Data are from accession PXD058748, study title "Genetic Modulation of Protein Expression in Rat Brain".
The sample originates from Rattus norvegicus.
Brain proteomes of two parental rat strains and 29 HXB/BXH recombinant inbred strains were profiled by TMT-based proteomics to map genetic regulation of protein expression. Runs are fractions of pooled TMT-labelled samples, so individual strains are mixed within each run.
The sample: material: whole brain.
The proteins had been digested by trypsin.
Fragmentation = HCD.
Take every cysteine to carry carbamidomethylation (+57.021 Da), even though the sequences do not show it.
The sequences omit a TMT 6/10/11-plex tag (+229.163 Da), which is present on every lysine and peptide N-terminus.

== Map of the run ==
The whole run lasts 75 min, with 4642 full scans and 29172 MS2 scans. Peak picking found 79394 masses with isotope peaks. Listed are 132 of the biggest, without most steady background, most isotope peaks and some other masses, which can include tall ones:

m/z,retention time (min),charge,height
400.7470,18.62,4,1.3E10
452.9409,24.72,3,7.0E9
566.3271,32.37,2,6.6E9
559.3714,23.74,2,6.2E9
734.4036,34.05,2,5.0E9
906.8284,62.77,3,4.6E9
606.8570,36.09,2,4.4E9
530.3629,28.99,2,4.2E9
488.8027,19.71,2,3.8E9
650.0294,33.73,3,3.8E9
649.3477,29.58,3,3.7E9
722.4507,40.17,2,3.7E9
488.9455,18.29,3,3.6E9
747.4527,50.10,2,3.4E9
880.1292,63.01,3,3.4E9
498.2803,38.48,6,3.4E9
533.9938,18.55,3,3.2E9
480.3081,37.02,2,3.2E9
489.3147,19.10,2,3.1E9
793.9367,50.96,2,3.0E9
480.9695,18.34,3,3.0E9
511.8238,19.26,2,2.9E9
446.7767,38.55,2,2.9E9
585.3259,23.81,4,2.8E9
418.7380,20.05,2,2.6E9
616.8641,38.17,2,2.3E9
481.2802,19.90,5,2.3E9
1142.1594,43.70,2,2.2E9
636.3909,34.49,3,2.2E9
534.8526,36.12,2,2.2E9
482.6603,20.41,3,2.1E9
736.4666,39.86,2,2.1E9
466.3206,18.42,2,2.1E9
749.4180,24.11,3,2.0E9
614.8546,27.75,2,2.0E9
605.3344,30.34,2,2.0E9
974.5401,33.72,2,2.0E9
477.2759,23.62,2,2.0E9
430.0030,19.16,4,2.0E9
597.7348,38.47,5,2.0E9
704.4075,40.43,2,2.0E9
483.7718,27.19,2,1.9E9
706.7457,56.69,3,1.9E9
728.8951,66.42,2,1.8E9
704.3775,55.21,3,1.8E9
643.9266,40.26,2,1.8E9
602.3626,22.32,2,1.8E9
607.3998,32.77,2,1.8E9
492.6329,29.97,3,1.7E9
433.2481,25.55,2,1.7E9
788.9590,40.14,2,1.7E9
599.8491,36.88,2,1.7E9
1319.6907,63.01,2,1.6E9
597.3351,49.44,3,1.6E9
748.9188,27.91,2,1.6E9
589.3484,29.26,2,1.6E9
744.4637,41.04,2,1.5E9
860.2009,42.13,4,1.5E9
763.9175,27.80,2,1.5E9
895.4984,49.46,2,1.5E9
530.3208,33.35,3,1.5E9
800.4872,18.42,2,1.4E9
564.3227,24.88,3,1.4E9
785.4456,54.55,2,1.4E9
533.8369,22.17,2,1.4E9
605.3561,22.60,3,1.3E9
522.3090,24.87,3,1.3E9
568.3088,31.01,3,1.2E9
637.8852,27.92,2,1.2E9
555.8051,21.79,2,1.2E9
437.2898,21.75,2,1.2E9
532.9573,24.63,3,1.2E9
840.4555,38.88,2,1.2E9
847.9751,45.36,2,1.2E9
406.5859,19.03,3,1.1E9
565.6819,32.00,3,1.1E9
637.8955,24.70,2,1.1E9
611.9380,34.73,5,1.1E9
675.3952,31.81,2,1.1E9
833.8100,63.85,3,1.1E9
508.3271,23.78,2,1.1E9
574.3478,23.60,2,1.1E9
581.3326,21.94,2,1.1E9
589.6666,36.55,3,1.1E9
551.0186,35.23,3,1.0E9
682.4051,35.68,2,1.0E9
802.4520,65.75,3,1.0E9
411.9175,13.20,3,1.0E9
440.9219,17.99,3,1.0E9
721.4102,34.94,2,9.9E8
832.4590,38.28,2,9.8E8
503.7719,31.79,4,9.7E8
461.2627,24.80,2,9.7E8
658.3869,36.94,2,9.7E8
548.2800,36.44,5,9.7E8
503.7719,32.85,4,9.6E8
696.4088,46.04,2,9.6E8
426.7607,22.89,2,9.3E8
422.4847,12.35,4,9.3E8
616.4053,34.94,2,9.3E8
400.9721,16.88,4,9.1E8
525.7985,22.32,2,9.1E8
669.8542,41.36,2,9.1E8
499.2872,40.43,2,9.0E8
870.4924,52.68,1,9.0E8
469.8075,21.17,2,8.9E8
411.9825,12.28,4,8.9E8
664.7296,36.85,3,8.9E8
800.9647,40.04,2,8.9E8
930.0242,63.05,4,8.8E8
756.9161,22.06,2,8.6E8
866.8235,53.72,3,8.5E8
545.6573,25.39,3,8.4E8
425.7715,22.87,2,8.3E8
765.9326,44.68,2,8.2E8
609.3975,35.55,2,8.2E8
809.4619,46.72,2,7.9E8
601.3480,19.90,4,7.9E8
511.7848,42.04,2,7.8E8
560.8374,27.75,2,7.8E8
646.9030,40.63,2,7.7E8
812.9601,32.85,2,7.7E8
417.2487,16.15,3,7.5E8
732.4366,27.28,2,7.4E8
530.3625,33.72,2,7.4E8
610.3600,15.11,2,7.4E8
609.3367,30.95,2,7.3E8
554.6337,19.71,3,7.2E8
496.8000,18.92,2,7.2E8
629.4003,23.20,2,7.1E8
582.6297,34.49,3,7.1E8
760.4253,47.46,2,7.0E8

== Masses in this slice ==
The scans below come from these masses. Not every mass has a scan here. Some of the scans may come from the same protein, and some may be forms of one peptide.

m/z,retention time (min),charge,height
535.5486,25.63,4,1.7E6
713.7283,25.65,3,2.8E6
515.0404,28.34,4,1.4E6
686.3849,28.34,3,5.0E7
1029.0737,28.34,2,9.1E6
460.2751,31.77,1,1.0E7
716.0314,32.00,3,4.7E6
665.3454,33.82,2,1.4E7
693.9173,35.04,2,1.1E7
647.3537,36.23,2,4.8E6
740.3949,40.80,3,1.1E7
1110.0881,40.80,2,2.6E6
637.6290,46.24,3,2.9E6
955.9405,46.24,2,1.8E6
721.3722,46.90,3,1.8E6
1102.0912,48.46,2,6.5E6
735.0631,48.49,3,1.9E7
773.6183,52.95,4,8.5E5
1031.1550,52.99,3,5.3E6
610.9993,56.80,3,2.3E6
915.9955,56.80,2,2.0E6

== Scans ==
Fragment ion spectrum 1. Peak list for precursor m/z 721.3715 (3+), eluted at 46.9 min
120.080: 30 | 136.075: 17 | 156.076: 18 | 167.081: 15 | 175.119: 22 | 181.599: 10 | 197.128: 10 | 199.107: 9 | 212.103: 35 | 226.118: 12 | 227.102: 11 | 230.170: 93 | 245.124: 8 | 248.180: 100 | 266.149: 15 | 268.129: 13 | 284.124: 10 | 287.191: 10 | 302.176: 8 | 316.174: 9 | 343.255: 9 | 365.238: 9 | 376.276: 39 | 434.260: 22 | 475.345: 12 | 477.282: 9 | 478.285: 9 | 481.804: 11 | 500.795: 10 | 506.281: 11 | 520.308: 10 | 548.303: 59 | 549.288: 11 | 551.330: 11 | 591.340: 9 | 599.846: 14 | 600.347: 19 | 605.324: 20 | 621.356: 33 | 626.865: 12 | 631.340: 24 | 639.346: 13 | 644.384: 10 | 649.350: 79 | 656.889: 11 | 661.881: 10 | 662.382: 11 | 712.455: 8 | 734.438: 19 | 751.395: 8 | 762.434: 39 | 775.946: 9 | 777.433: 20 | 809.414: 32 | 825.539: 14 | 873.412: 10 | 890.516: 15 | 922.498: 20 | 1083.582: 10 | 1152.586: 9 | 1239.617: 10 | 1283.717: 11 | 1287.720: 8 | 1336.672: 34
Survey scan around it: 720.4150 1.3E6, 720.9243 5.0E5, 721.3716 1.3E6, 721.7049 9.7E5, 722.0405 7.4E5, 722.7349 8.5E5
Rank 1: GFNTLPSTEISM(ox)YTLSR
Assignment confidence: confident, 99%
Could also be: nothing close
Matched peaks: 230.17 [whole tag], 649.35 [b4], 548.30 [b3], 762.43 [b5], 1336.67 [y12-CH4SO], 621.36 [a4], 809.41 [y7-CH4SO], 120.08 [immonium F], 631.34 [b4-H2O], 175.12 [y1], 434.26 [b2], 922.50 [y8-CH4SO], 734.44 [a5], 136.08 [immonium Y], 639.35 [y5], 287.19 [b1], 1239.62 [y11-CH4SO], 873.41 [y7], 520.31 [a3], 1152.59 [y10-CH4SO], 245.12 [y2-NH3]

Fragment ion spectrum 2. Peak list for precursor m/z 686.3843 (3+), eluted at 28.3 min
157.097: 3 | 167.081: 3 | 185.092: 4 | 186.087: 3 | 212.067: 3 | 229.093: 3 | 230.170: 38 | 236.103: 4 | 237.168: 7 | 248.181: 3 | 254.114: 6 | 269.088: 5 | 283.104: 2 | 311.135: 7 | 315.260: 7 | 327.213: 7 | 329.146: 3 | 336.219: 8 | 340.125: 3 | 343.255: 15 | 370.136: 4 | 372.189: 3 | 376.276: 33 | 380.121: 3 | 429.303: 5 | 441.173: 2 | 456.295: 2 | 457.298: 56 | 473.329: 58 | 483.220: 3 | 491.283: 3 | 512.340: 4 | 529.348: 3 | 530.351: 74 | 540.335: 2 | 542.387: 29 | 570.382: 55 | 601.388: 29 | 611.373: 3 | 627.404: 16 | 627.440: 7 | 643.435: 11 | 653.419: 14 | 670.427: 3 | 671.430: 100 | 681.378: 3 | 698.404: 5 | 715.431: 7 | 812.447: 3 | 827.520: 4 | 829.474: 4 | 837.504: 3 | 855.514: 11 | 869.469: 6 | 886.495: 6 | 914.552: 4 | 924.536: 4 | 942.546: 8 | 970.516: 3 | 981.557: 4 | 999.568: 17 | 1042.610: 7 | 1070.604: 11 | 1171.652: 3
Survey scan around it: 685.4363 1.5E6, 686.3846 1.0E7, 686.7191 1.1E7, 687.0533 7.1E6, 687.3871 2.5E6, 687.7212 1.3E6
Rank 1: LNITPSSGATGNNAGPK
Assignment confidence: confident, 99%
Could also be: nothing close
Matched peaks: 671.43 [b4], 530.35 [y3], 473.33 [y2], 457.30 [b2], 570.38 [b3], 230.17 [whole tag], 376.28 [y1], 601.39 [y4], 542.39 [a3], 999.57 [b8], 343.26 [b1], 653.42 [b4-H2O], 643.44 [a4], 1070.60 [b9], 855.51 [b6], 942.55 [b7], 715.43 [y5], 315.26 [a1], 237.17 [y2 2+], 1042.61 [a9], 886.50 [y7], 869.47 [y7-NH3], 698.40 [y5-NH3], 429.30 [a2], 914.55 [a7], 981.56 [b8-H2O], 512.34 [y3-H2O], 827.52 [a6], 185.09 [PS internal], 924.54 [b7-H2O], 829.47 [y6], 837.50 [b6-H2O], 157.10 [PS-CO internal], 970.52 [y8-NH3], 1171.65 [b10], 812.45 [y6-NH3], 167.08 [PS-H2O internal], 229.09 [NN internal], 329.15 [PSSG internal], 186.09 [NA internal]

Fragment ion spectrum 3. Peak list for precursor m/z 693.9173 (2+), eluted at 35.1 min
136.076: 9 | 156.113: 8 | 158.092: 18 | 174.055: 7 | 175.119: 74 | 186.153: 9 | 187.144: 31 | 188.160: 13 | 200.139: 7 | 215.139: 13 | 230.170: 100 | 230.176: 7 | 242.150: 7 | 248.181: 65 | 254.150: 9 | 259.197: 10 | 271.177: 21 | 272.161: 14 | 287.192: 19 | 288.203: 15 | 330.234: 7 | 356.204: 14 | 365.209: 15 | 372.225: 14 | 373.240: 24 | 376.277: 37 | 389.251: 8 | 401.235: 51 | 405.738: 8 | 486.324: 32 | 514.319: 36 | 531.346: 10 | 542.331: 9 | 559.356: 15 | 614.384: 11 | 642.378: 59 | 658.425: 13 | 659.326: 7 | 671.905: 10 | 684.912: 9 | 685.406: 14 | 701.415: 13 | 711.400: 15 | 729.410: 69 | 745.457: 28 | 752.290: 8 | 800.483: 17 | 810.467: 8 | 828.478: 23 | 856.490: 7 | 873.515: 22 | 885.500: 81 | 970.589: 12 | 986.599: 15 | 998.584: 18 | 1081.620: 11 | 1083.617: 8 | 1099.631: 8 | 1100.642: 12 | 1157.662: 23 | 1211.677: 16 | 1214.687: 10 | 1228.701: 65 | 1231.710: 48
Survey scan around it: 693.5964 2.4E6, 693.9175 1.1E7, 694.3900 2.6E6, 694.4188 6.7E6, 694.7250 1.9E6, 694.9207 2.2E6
Rank 1: GNLQSVGLTLR
Assignment confidence: confident, 99%
Could also be: nothing close
Matched peaks: 230.17 [whole tag], 885.50 [b7], 175.12 [y1], 729.41 [b5], 642.38 [b4], 401.24 [b2], 514.32 [b3], 486.32 [a3], 187.14 [LT-CO internal], 745.46 [y7], 373.24 [a2], 828.48 [b6], 873.52 [y8], 271.18 [y2-NH3], 287.19 [b1], 158.09 [y1-NH3], 998.58 [b8], 800.48 [a6], 711.40 [b5-H2O], 986.60 [y9], 288.20 [y2], 559.36 [y5], 372.23 [y3-NH3], 685.41 [prec-NH3 2+], 272.16 [GLT internal], 658.43 [y6], 701.42 [a5], 215.14 [LT internal], 1100.64 [y10], 970.59 [a8], 614.38 [a4], 1081.62 [b9-H2O], 259.20 [a1], 684.91 [prec-H2O 2+], 254.15 [GLT-H2O internal], 542.33 [y5-NH3], 389.25 [y3], 1099.63 [b9], 810.47 [b6-H2O], 1083.62 [y10-NH3], 242.15 [LQ internal], 856.49 [y8-NH3]

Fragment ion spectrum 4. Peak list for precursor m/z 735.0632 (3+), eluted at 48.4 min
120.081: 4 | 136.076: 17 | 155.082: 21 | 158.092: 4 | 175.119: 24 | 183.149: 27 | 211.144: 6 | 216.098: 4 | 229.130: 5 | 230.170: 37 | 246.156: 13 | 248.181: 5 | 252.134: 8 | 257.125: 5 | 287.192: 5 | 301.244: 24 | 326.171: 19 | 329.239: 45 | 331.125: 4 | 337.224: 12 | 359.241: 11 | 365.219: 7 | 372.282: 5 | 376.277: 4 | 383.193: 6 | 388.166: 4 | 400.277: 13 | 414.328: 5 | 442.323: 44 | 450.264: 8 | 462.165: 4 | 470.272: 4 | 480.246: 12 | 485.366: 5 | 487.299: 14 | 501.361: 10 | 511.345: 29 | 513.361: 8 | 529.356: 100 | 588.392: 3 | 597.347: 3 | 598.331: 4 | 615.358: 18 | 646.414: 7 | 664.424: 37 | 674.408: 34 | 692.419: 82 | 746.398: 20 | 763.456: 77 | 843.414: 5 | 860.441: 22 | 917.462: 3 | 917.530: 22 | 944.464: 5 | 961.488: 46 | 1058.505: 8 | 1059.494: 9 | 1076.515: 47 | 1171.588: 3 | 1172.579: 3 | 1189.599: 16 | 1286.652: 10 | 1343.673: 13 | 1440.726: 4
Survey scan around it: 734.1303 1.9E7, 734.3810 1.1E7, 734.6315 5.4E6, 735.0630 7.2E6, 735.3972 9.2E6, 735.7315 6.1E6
Rank 1: VLSYAPGPLDTNMQQLAR
Assignment confidence: confident, 99%
Could also be: nothing close
Matched peaks: 529.36 [b3], 692.42 [b4], 763.46 [b5], 1076.52 [y9], 961.49 [y8], 329.24 [b1], 442.32 [b2], 664.42 [a4], 230.17 [whole tag], 674.41 [b4-H2O], 511.35 [b3-H2O], 183.15 [PL-CO internal], 175.12 [y1], 301.24 [a1], 860.44 [y7], 917.53 [b7], 155.08 [PG internal], 746.40 [y6], 326.17 [PLD internal], 615.36 [y5], 136.08 [immonium Y], 1189.60 [y10], 487.30 [y4], 1343.67 [y12], 246.16 [y2], 480.25 [PGPLD internal], 359.24 [y3], 501.36 [a3], 1286.65 [y11], 1059.49 [y9-NH3], 1058.51 [y9-H2O], 252.13 [PGP internal], 365.22 [PGPL internal], 383.19 [GPLD internal], 211.14 [PL internal], 414.33 [a2], 843.41 [y7-NH3], 944.46 [y8-NH3], 229.13 [y2-NH3], 257.13 [QQ internal], 598.33 [y5-NH3], 216.10 [TN internal], 158.09 [y1-NH3], 331.13 [DTN internal], 1440.73 [y13], 470.27 [y4-NH3], 462.17 [DTNM internal], 388.17 [MQQ internal], 1172.58 [y10-NH3], 1171.59 [y10-H2O]

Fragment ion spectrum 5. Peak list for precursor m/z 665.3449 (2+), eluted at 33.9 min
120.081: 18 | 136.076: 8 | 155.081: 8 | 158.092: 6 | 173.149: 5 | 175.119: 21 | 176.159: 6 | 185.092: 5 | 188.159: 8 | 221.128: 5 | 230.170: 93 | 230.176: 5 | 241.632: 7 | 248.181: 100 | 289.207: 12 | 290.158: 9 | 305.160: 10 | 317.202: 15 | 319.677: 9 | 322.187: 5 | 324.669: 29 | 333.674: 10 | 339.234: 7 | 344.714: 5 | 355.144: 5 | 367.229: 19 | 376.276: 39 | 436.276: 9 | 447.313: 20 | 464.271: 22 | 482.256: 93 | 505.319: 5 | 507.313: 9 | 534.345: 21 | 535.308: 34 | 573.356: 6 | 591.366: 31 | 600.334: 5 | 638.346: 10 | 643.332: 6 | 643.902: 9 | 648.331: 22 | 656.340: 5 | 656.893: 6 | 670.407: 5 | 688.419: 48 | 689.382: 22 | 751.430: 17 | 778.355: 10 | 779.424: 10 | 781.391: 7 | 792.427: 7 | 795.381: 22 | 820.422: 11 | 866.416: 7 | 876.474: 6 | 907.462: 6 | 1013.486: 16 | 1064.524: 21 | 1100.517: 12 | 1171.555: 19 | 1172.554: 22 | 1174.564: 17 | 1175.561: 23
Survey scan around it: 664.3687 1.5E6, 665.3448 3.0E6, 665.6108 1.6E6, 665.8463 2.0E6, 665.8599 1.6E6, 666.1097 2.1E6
Rank 1: SFAPGMSTFR
Assignment confidence: confident, 99%
Could also be: nothing close
Matched peaks: 230.17 [whole tag], 535.31 [b3], 689.38 [b5], 464.27 [b2], 795.38 [y7], 175.12 [y1], 120.08 [immonium F], 1013.49 [y9], 317.20 [b1], 289.21 [a1], 820.42 [b6], 305.16 [y2-NH3], 778.36 [y7-NH3], 507.31 [a3], 436.28 [a2], 866.42 [y8], 792.43 [a6], 907.46 [b7], 158.09 [y1-NH3], 656.34 [prec-H2O 2+], 322.19 [y2]

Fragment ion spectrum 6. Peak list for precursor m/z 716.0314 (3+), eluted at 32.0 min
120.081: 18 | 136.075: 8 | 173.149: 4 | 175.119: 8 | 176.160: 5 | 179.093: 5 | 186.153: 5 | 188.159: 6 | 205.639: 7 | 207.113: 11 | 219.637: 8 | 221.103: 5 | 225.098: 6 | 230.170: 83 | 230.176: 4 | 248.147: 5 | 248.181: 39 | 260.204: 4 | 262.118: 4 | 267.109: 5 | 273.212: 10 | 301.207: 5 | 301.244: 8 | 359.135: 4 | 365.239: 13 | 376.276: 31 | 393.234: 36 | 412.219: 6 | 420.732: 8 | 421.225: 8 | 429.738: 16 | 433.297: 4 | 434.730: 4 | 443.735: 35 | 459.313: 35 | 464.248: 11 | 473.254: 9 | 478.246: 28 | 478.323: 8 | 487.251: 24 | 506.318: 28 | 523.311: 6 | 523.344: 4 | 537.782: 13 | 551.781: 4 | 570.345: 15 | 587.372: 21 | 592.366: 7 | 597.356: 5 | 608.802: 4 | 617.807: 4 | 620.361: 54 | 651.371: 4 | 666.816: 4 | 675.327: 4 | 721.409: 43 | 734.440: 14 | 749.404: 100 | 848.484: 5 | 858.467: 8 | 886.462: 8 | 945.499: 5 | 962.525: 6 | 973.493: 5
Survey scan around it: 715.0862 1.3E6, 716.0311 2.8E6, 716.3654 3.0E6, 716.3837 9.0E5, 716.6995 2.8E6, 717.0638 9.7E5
Rank 1: YINEHSFNNFQM(ox)K
Assignment confidence: confident, 99%
Could also be: nothing close
Matched peaks: 749.40 [b4], 230.17 [whole tag], 620.36 [b3], 721.41 [a4], 393.23 [b1], 443.74 [b5 2+], 459.31 [y2-CH4SO], 376.28 [y1], 506.32 [b2], 478.25 [b6-H2O 2+], 487.25 [b6 2+], 587.37 [y3-CH4SO], 120.08 [immonium F], 734.44 [y4-CH4SO], 365.24 [a1], 478.32 [a2], 886.46 [b5], 858.47 [a5], 136.08 [immonium Y], 592.37 [a3], 962.53 [y6-CH4SO], 523.31 [y2], 225.10 [HS internal], 945.50 [a6], 973.49 [b6], 848.48 [y5-CH4SO], 267.11 [EH internal], 262.12 [FN internal], 608.80 [b8-H2O 2+], 651.37 [y3], 434.73 [b5-H2O 2+], 551.78 [b7-H2O 2+], 617.81 [b8 2+]

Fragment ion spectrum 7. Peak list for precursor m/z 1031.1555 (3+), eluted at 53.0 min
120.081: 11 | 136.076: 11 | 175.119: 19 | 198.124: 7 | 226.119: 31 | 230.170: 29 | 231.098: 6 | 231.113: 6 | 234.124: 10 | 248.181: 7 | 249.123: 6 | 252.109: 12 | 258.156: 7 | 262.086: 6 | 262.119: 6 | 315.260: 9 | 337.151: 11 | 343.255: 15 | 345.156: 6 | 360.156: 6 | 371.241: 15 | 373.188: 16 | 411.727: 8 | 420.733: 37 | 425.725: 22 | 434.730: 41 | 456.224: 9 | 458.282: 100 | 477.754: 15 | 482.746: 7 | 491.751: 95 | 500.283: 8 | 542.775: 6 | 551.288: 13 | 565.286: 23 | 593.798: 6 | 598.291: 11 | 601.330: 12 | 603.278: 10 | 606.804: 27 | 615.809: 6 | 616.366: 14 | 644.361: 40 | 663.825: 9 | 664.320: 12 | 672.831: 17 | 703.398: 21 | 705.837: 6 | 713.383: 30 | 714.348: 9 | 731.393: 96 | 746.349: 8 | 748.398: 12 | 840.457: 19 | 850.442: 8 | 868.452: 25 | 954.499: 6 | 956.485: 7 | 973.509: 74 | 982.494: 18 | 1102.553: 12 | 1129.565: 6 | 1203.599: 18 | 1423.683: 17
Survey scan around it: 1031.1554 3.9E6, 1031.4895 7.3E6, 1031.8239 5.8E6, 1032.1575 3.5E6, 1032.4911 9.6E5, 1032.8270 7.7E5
Rank 1: LDWSHNFTNM(ox)LGYTEPQFTELM(ox)R
Assignment confidence: confident, 99%
Could also be: nothing close
Matched peaks: 458.28 [b2], 731.39 [b4], 491.75 [b6 2+], 973.51 [y8-CH4SO], 434.73 [b5 2+], 644.36 [b3], 226.12 [PQ internal], 713.38 [b4-H2O], 230.17 [whole tag], 606.80 [b8-H2O 2+], 868.45 [b5], 565.29 [b7 2+], 425.73 [b5-H2O 2+], 703.40 [a4], 840.46 [a5], 175.12 [y1], 982.49 [b6], 1203.60 [y10-CH4SO], 672.83 [b9 2+], 1423.68 [y12-CH4SO], 373.19 [PQF internal], 371.24 [y3-CH4SO], 343.26 [b1], 616.37 [a3], 664.32 [b9-NH3 2+], 1102.55 [y9-CH4SO], 252.11 [HN internal], 601.33 [y5-CH4SO], 748.40 [y6-CH4SO], 136.08 [immonium Y], 120.08 [immonium F], 603.28 [PQFTE internal], 234.12 [NF-CO internal], 663.83 [b9-H2O 2+], 315.26 [a1], 500.28 [y4-CH4SO], 850.44 [b5-H2O], 746.35 [b10 2+], 198.12 [PQ-CO internal], 482.75 [b6-H2O 2+], 258.16 [y2-CH4SO], 954.50 [a6], 262.12 [NF internal], 262.09 [NM(ox) internal], 615.81 [b8 2+], 231.10 [TE internal], 231.11 [FT-H2O internal], 1129.57 [b7], 249.12 [FT internal]

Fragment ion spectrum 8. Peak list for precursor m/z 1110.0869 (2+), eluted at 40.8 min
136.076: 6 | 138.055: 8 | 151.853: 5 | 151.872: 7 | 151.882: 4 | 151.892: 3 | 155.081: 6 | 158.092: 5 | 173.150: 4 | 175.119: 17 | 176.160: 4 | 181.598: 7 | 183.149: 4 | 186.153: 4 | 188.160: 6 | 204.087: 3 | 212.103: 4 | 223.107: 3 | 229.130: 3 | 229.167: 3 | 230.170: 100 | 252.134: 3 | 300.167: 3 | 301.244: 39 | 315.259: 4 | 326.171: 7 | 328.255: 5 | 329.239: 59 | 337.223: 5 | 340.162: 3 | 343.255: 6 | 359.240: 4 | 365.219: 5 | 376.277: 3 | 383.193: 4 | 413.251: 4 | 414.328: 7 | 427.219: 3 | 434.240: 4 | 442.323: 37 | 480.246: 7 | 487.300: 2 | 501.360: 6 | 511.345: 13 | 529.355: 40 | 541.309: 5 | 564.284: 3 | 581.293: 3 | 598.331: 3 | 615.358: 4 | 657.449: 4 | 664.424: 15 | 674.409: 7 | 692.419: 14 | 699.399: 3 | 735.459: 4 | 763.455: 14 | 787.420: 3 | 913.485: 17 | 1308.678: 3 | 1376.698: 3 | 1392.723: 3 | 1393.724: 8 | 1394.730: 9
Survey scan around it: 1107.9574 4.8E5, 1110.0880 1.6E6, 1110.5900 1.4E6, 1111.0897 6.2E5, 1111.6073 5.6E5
Relative to scan 4, this peptide measures about 15.99 Da heavier. The peaks in common include that scan's b2, b3, b4, b5, y1, y3, y4 and y5.
Rank 1: VLSYAPGPLDTNM(ox)QQLAR
Assignment confidence: confident, 99%
Could also be: nothing close
Matched peaks: 230.17 [whole tag], 329.24 [b1], 529.36 [b3], 301.24 [a1], 442.32 [b2], 913.49 [y8-CH4SO], 175.12 [y1], 664.42 [a4], 692.42 [b4], 763.46 [b5], 511.35 [b3-H2O], 326.17 [PLD internal], 674.41 [b4-H2O], 480.25 [PGPLD internal], 414.33 [a2], 501.36 [a3], 155.08 [PG internal], 136.08 [immonium Y], 158.09 [y1-NH3], 365.22 [PGPL internal], 735.46 [a5], 383.19 [GPLD internal], 615.36 [y5], 359.24 [y3], 1392.72 [y13-CH4SO], 581.29 [PGPLDT internal], 252.13 [PGP internal], 427.22 [PLDT internal], 598.33 [y5-NH3], 229.13 [y2-NH3], 487.30 [y4]

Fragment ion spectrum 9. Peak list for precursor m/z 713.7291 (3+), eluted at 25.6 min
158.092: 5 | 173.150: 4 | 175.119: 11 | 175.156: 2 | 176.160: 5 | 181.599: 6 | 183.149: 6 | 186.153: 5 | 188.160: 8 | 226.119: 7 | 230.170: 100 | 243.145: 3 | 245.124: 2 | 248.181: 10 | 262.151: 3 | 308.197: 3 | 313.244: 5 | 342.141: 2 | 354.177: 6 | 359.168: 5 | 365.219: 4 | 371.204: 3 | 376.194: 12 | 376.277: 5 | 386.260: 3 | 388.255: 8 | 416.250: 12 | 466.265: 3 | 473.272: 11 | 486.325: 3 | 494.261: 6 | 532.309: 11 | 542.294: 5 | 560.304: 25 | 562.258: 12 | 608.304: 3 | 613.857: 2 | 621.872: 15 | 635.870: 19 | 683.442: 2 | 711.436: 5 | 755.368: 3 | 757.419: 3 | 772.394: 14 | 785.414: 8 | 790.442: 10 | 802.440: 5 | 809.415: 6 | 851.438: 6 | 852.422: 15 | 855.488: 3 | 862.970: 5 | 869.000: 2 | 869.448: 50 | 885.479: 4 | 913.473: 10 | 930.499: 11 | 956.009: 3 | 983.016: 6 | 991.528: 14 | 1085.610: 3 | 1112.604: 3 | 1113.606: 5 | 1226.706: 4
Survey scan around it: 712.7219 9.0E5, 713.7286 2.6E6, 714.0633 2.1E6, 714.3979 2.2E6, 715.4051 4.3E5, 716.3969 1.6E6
Rank 1: WGSPQQKPPIGENSR
Assignment confidence: confident, 99%
Could also be: nothing close
Matched peaks: 230.17 [whole tag], 869.45 [y8], 560.30 [b3], 635.87 [b7 2+], 852.42 [y8-NH3], 772.39 [y7], 376.19 [y3], 416.25 [b1], 562.26 [y5], 473.27 [b2], 532.31 [a3], 175.12 [y1], 913.47 [b6], 790.44 [y12 2+], 388.26 [a1], 785.41 [b5], 226.12 [PQ internal], 354.18 [PQQ internal], 494.26 [PPIGE internal], 851.44 [y8-H2O], 711.44 [PQQK internal], 542.29 [b3-H2O], 158.09 [y1-NH3], 359.17 [y3-NH3], 885.48 [a6], 1226.71 [y9], 365.22 [PPIG internal], 755.37 [y7-NH3], 486.33 [QK internal], 308.20 [PPI internal], 262.15 [y2], 757.42 [a5], 608.30 [PPIGEN internal], 613.86 [y9 2+], 245.12 [y2-NH3]

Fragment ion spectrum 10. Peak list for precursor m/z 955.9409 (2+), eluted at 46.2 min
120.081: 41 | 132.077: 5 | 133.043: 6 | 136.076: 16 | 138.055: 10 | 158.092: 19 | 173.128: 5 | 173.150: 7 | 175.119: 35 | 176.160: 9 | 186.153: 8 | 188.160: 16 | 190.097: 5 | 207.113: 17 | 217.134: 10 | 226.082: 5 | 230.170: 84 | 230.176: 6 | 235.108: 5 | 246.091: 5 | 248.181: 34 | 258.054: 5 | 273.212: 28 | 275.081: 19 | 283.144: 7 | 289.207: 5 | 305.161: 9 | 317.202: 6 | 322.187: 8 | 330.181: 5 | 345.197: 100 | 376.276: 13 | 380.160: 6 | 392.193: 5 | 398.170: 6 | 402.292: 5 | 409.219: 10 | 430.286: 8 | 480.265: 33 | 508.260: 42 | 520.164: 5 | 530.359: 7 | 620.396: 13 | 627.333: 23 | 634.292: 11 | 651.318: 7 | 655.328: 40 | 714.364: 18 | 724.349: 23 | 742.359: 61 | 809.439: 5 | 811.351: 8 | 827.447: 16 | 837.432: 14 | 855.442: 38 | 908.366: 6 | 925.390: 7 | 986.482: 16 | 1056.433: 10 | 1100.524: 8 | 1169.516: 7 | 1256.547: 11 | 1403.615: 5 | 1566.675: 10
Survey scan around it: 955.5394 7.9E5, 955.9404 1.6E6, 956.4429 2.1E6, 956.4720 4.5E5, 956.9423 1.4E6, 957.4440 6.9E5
Rank 1: DYFSLMNCNQSFR
Assignment confidence: confident, 99%
Could also be: nothing close
Matched peaks: 345.20 [b1], 230.17 [whole tag], 742.36 [b4], 508.26 [b2], 120.08 [immonium F], 655.33 [b3], 855.44 [b5], 175.12 [y1], 480.27 [a2], 724.35 [b4-H2O], 627.33 [a3], 158.09 [y1-NH3], 275.08 [NC internal], 714.36 [a4], 207.11 [FS-CO internal], 827.45 [a5], 136.08 [immonium Y], 986.48 [b6], 837.43 [b5-H2O], 634.29 [y5-NH3], 1256.55 [y10], 1056.43 [y8], 1566.68 [y12], 409.22 [y3], 305.16 [y2-NH3], 322.19 [y2], 1100.52 [b7], 811.35 [y6], 925.39 [y7], 651.32 [y5], 1169.52 [y9], 317.20 [a1], 133.04 [immonium C(cam)], 908.37 [y7-NH3], 398.17 [YFS internal], 380.16 [YFS-H2O internal], 235.11 [FS internal], 1403.62 [y11], 520.16 [MNCN internal], 246.09 [MN internal], 392.19 [y3-NH3]

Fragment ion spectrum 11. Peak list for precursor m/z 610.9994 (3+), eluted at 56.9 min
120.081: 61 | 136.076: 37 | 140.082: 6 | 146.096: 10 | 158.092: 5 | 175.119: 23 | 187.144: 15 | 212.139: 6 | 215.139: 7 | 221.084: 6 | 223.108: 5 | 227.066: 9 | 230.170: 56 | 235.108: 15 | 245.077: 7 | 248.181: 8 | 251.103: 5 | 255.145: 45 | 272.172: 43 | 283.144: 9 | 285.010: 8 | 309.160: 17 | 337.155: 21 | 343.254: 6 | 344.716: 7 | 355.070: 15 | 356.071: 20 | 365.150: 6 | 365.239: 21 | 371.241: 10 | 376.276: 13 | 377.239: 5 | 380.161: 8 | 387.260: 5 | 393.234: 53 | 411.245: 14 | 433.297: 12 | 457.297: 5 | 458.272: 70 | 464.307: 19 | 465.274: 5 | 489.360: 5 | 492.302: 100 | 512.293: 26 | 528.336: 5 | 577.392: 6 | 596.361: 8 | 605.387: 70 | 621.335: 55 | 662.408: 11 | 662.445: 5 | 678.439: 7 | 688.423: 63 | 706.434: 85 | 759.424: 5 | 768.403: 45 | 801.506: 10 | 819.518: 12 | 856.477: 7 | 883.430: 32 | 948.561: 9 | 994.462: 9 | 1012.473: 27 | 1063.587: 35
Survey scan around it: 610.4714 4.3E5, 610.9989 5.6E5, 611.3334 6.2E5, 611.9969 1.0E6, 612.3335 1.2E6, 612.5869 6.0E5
Rank 1: YVITIEDFYSVPR
Assignment confidence: confident, 99%
Could also be: nothing close
Matched peaks: 492.30 [b2], 706.43 [b4], 605.39 [b3], 458.27 [y4], 688.42 [b4-H2O], 120.08 [immonium F], 230.17 [whole tag], 621.34 [y5], 393.23 [b1], 255.15 [y2-NH3], 768.40 [y6], 272.17 [y2], 136.08 [immonium Y], 1063.59 [b7], 883.43 [y7], 1012.47 [y8], 175.12 [y1], 365.24 [a1], 464.31 [a2], 187.14 [IT-CO internal], 819.52 [b5], 371.24 [y3], 801.51 [b5-H2O], 227.07 [ED-H2O internal], 994.46 [y8-H2O], 948.56 [b6], 678.44 [a4], 245.08 [ED internal], 215.14 [IT internal], 577.39 [a3], 223.11 [YS-CO internal], 251.10 [YS internal], 158.09 [y1-NH3]

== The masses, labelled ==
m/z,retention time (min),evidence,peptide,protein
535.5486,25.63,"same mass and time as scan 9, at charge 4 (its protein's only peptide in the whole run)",WGSPQQKPPIGENSR,Gab2 (rests on one peptide)
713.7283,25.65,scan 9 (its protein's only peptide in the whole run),WGSPQQKPPIGENSR,Gab2 (rests on one peptide)
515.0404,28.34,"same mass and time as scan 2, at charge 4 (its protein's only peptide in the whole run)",LNITPSSGATGNNAGPK,Ndrg1 (rests on one peptide)
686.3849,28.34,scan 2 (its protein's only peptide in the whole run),LNITPSSGATGNNAGPK,Ndrg1 (rests on one peptide)
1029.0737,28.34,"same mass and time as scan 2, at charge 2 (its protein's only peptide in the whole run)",LNITPSSGATGNNAGPK,Ndrg1 (rests on one peptide)
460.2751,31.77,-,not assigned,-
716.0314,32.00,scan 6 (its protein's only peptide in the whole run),YINEHSFNNFQM(ox)K,Adcy5 (rests on one peptide)
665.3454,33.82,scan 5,SFAPGMSTFR,Usp24
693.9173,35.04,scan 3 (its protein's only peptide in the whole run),GNLQSVGLTLR,Pdzd8 (rests on one peptide)
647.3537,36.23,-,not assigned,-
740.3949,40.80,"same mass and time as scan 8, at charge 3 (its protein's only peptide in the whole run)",VLSYAPGPLDTNM(ox)QQLAR,Spr (rests on one peptide)
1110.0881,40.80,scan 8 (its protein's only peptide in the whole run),VLSYAPGPLDTNM(ox)QQLAR,Spr (rests on one peptide)
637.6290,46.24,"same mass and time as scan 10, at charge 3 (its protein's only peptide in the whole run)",DYFSLMNCNQSFR,Hscb (rests on one peptide)
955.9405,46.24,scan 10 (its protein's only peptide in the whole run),DYFSLMNCNQSFR,Hscb (rests on one peptide)
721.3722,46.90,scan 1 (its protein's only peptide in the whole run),GFNTLPSTEISM(ox)YTLSR,Cacng2 (rests on one peptide)
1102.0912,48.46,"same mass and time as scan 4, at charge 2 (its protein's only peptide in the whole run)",VLSYAPGPLDTNMQQLAR,Spr (rests on one peptide)
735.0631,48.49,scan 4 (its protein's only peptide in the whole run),VLSYAPGPLDTNMQQLAR,Spr (rests on one peptide)
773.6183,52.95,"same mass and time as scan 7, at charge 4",LDWSHNFTNM(ox)LGYTEPQFTELM(ox)R,a variant or close relative of Cs
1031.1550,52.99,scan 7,LDWSHNFTNM(ox)LGYTEPQFTELM(ox)R,a variant or close relative of Cs
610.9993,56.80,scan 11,YVITIEDFYSVPR,Usp24
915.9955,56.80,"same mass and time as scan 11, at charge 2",YVITIEDFYSVPR,Usp24

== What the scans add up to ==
- Scans 5 and 11: 2 peptides of ubiquitinyl hydrolase 1 (Usp24, A0A8I6A2B7). These scans cover residues 951-963 and 1181-1190 of its 2637 residues.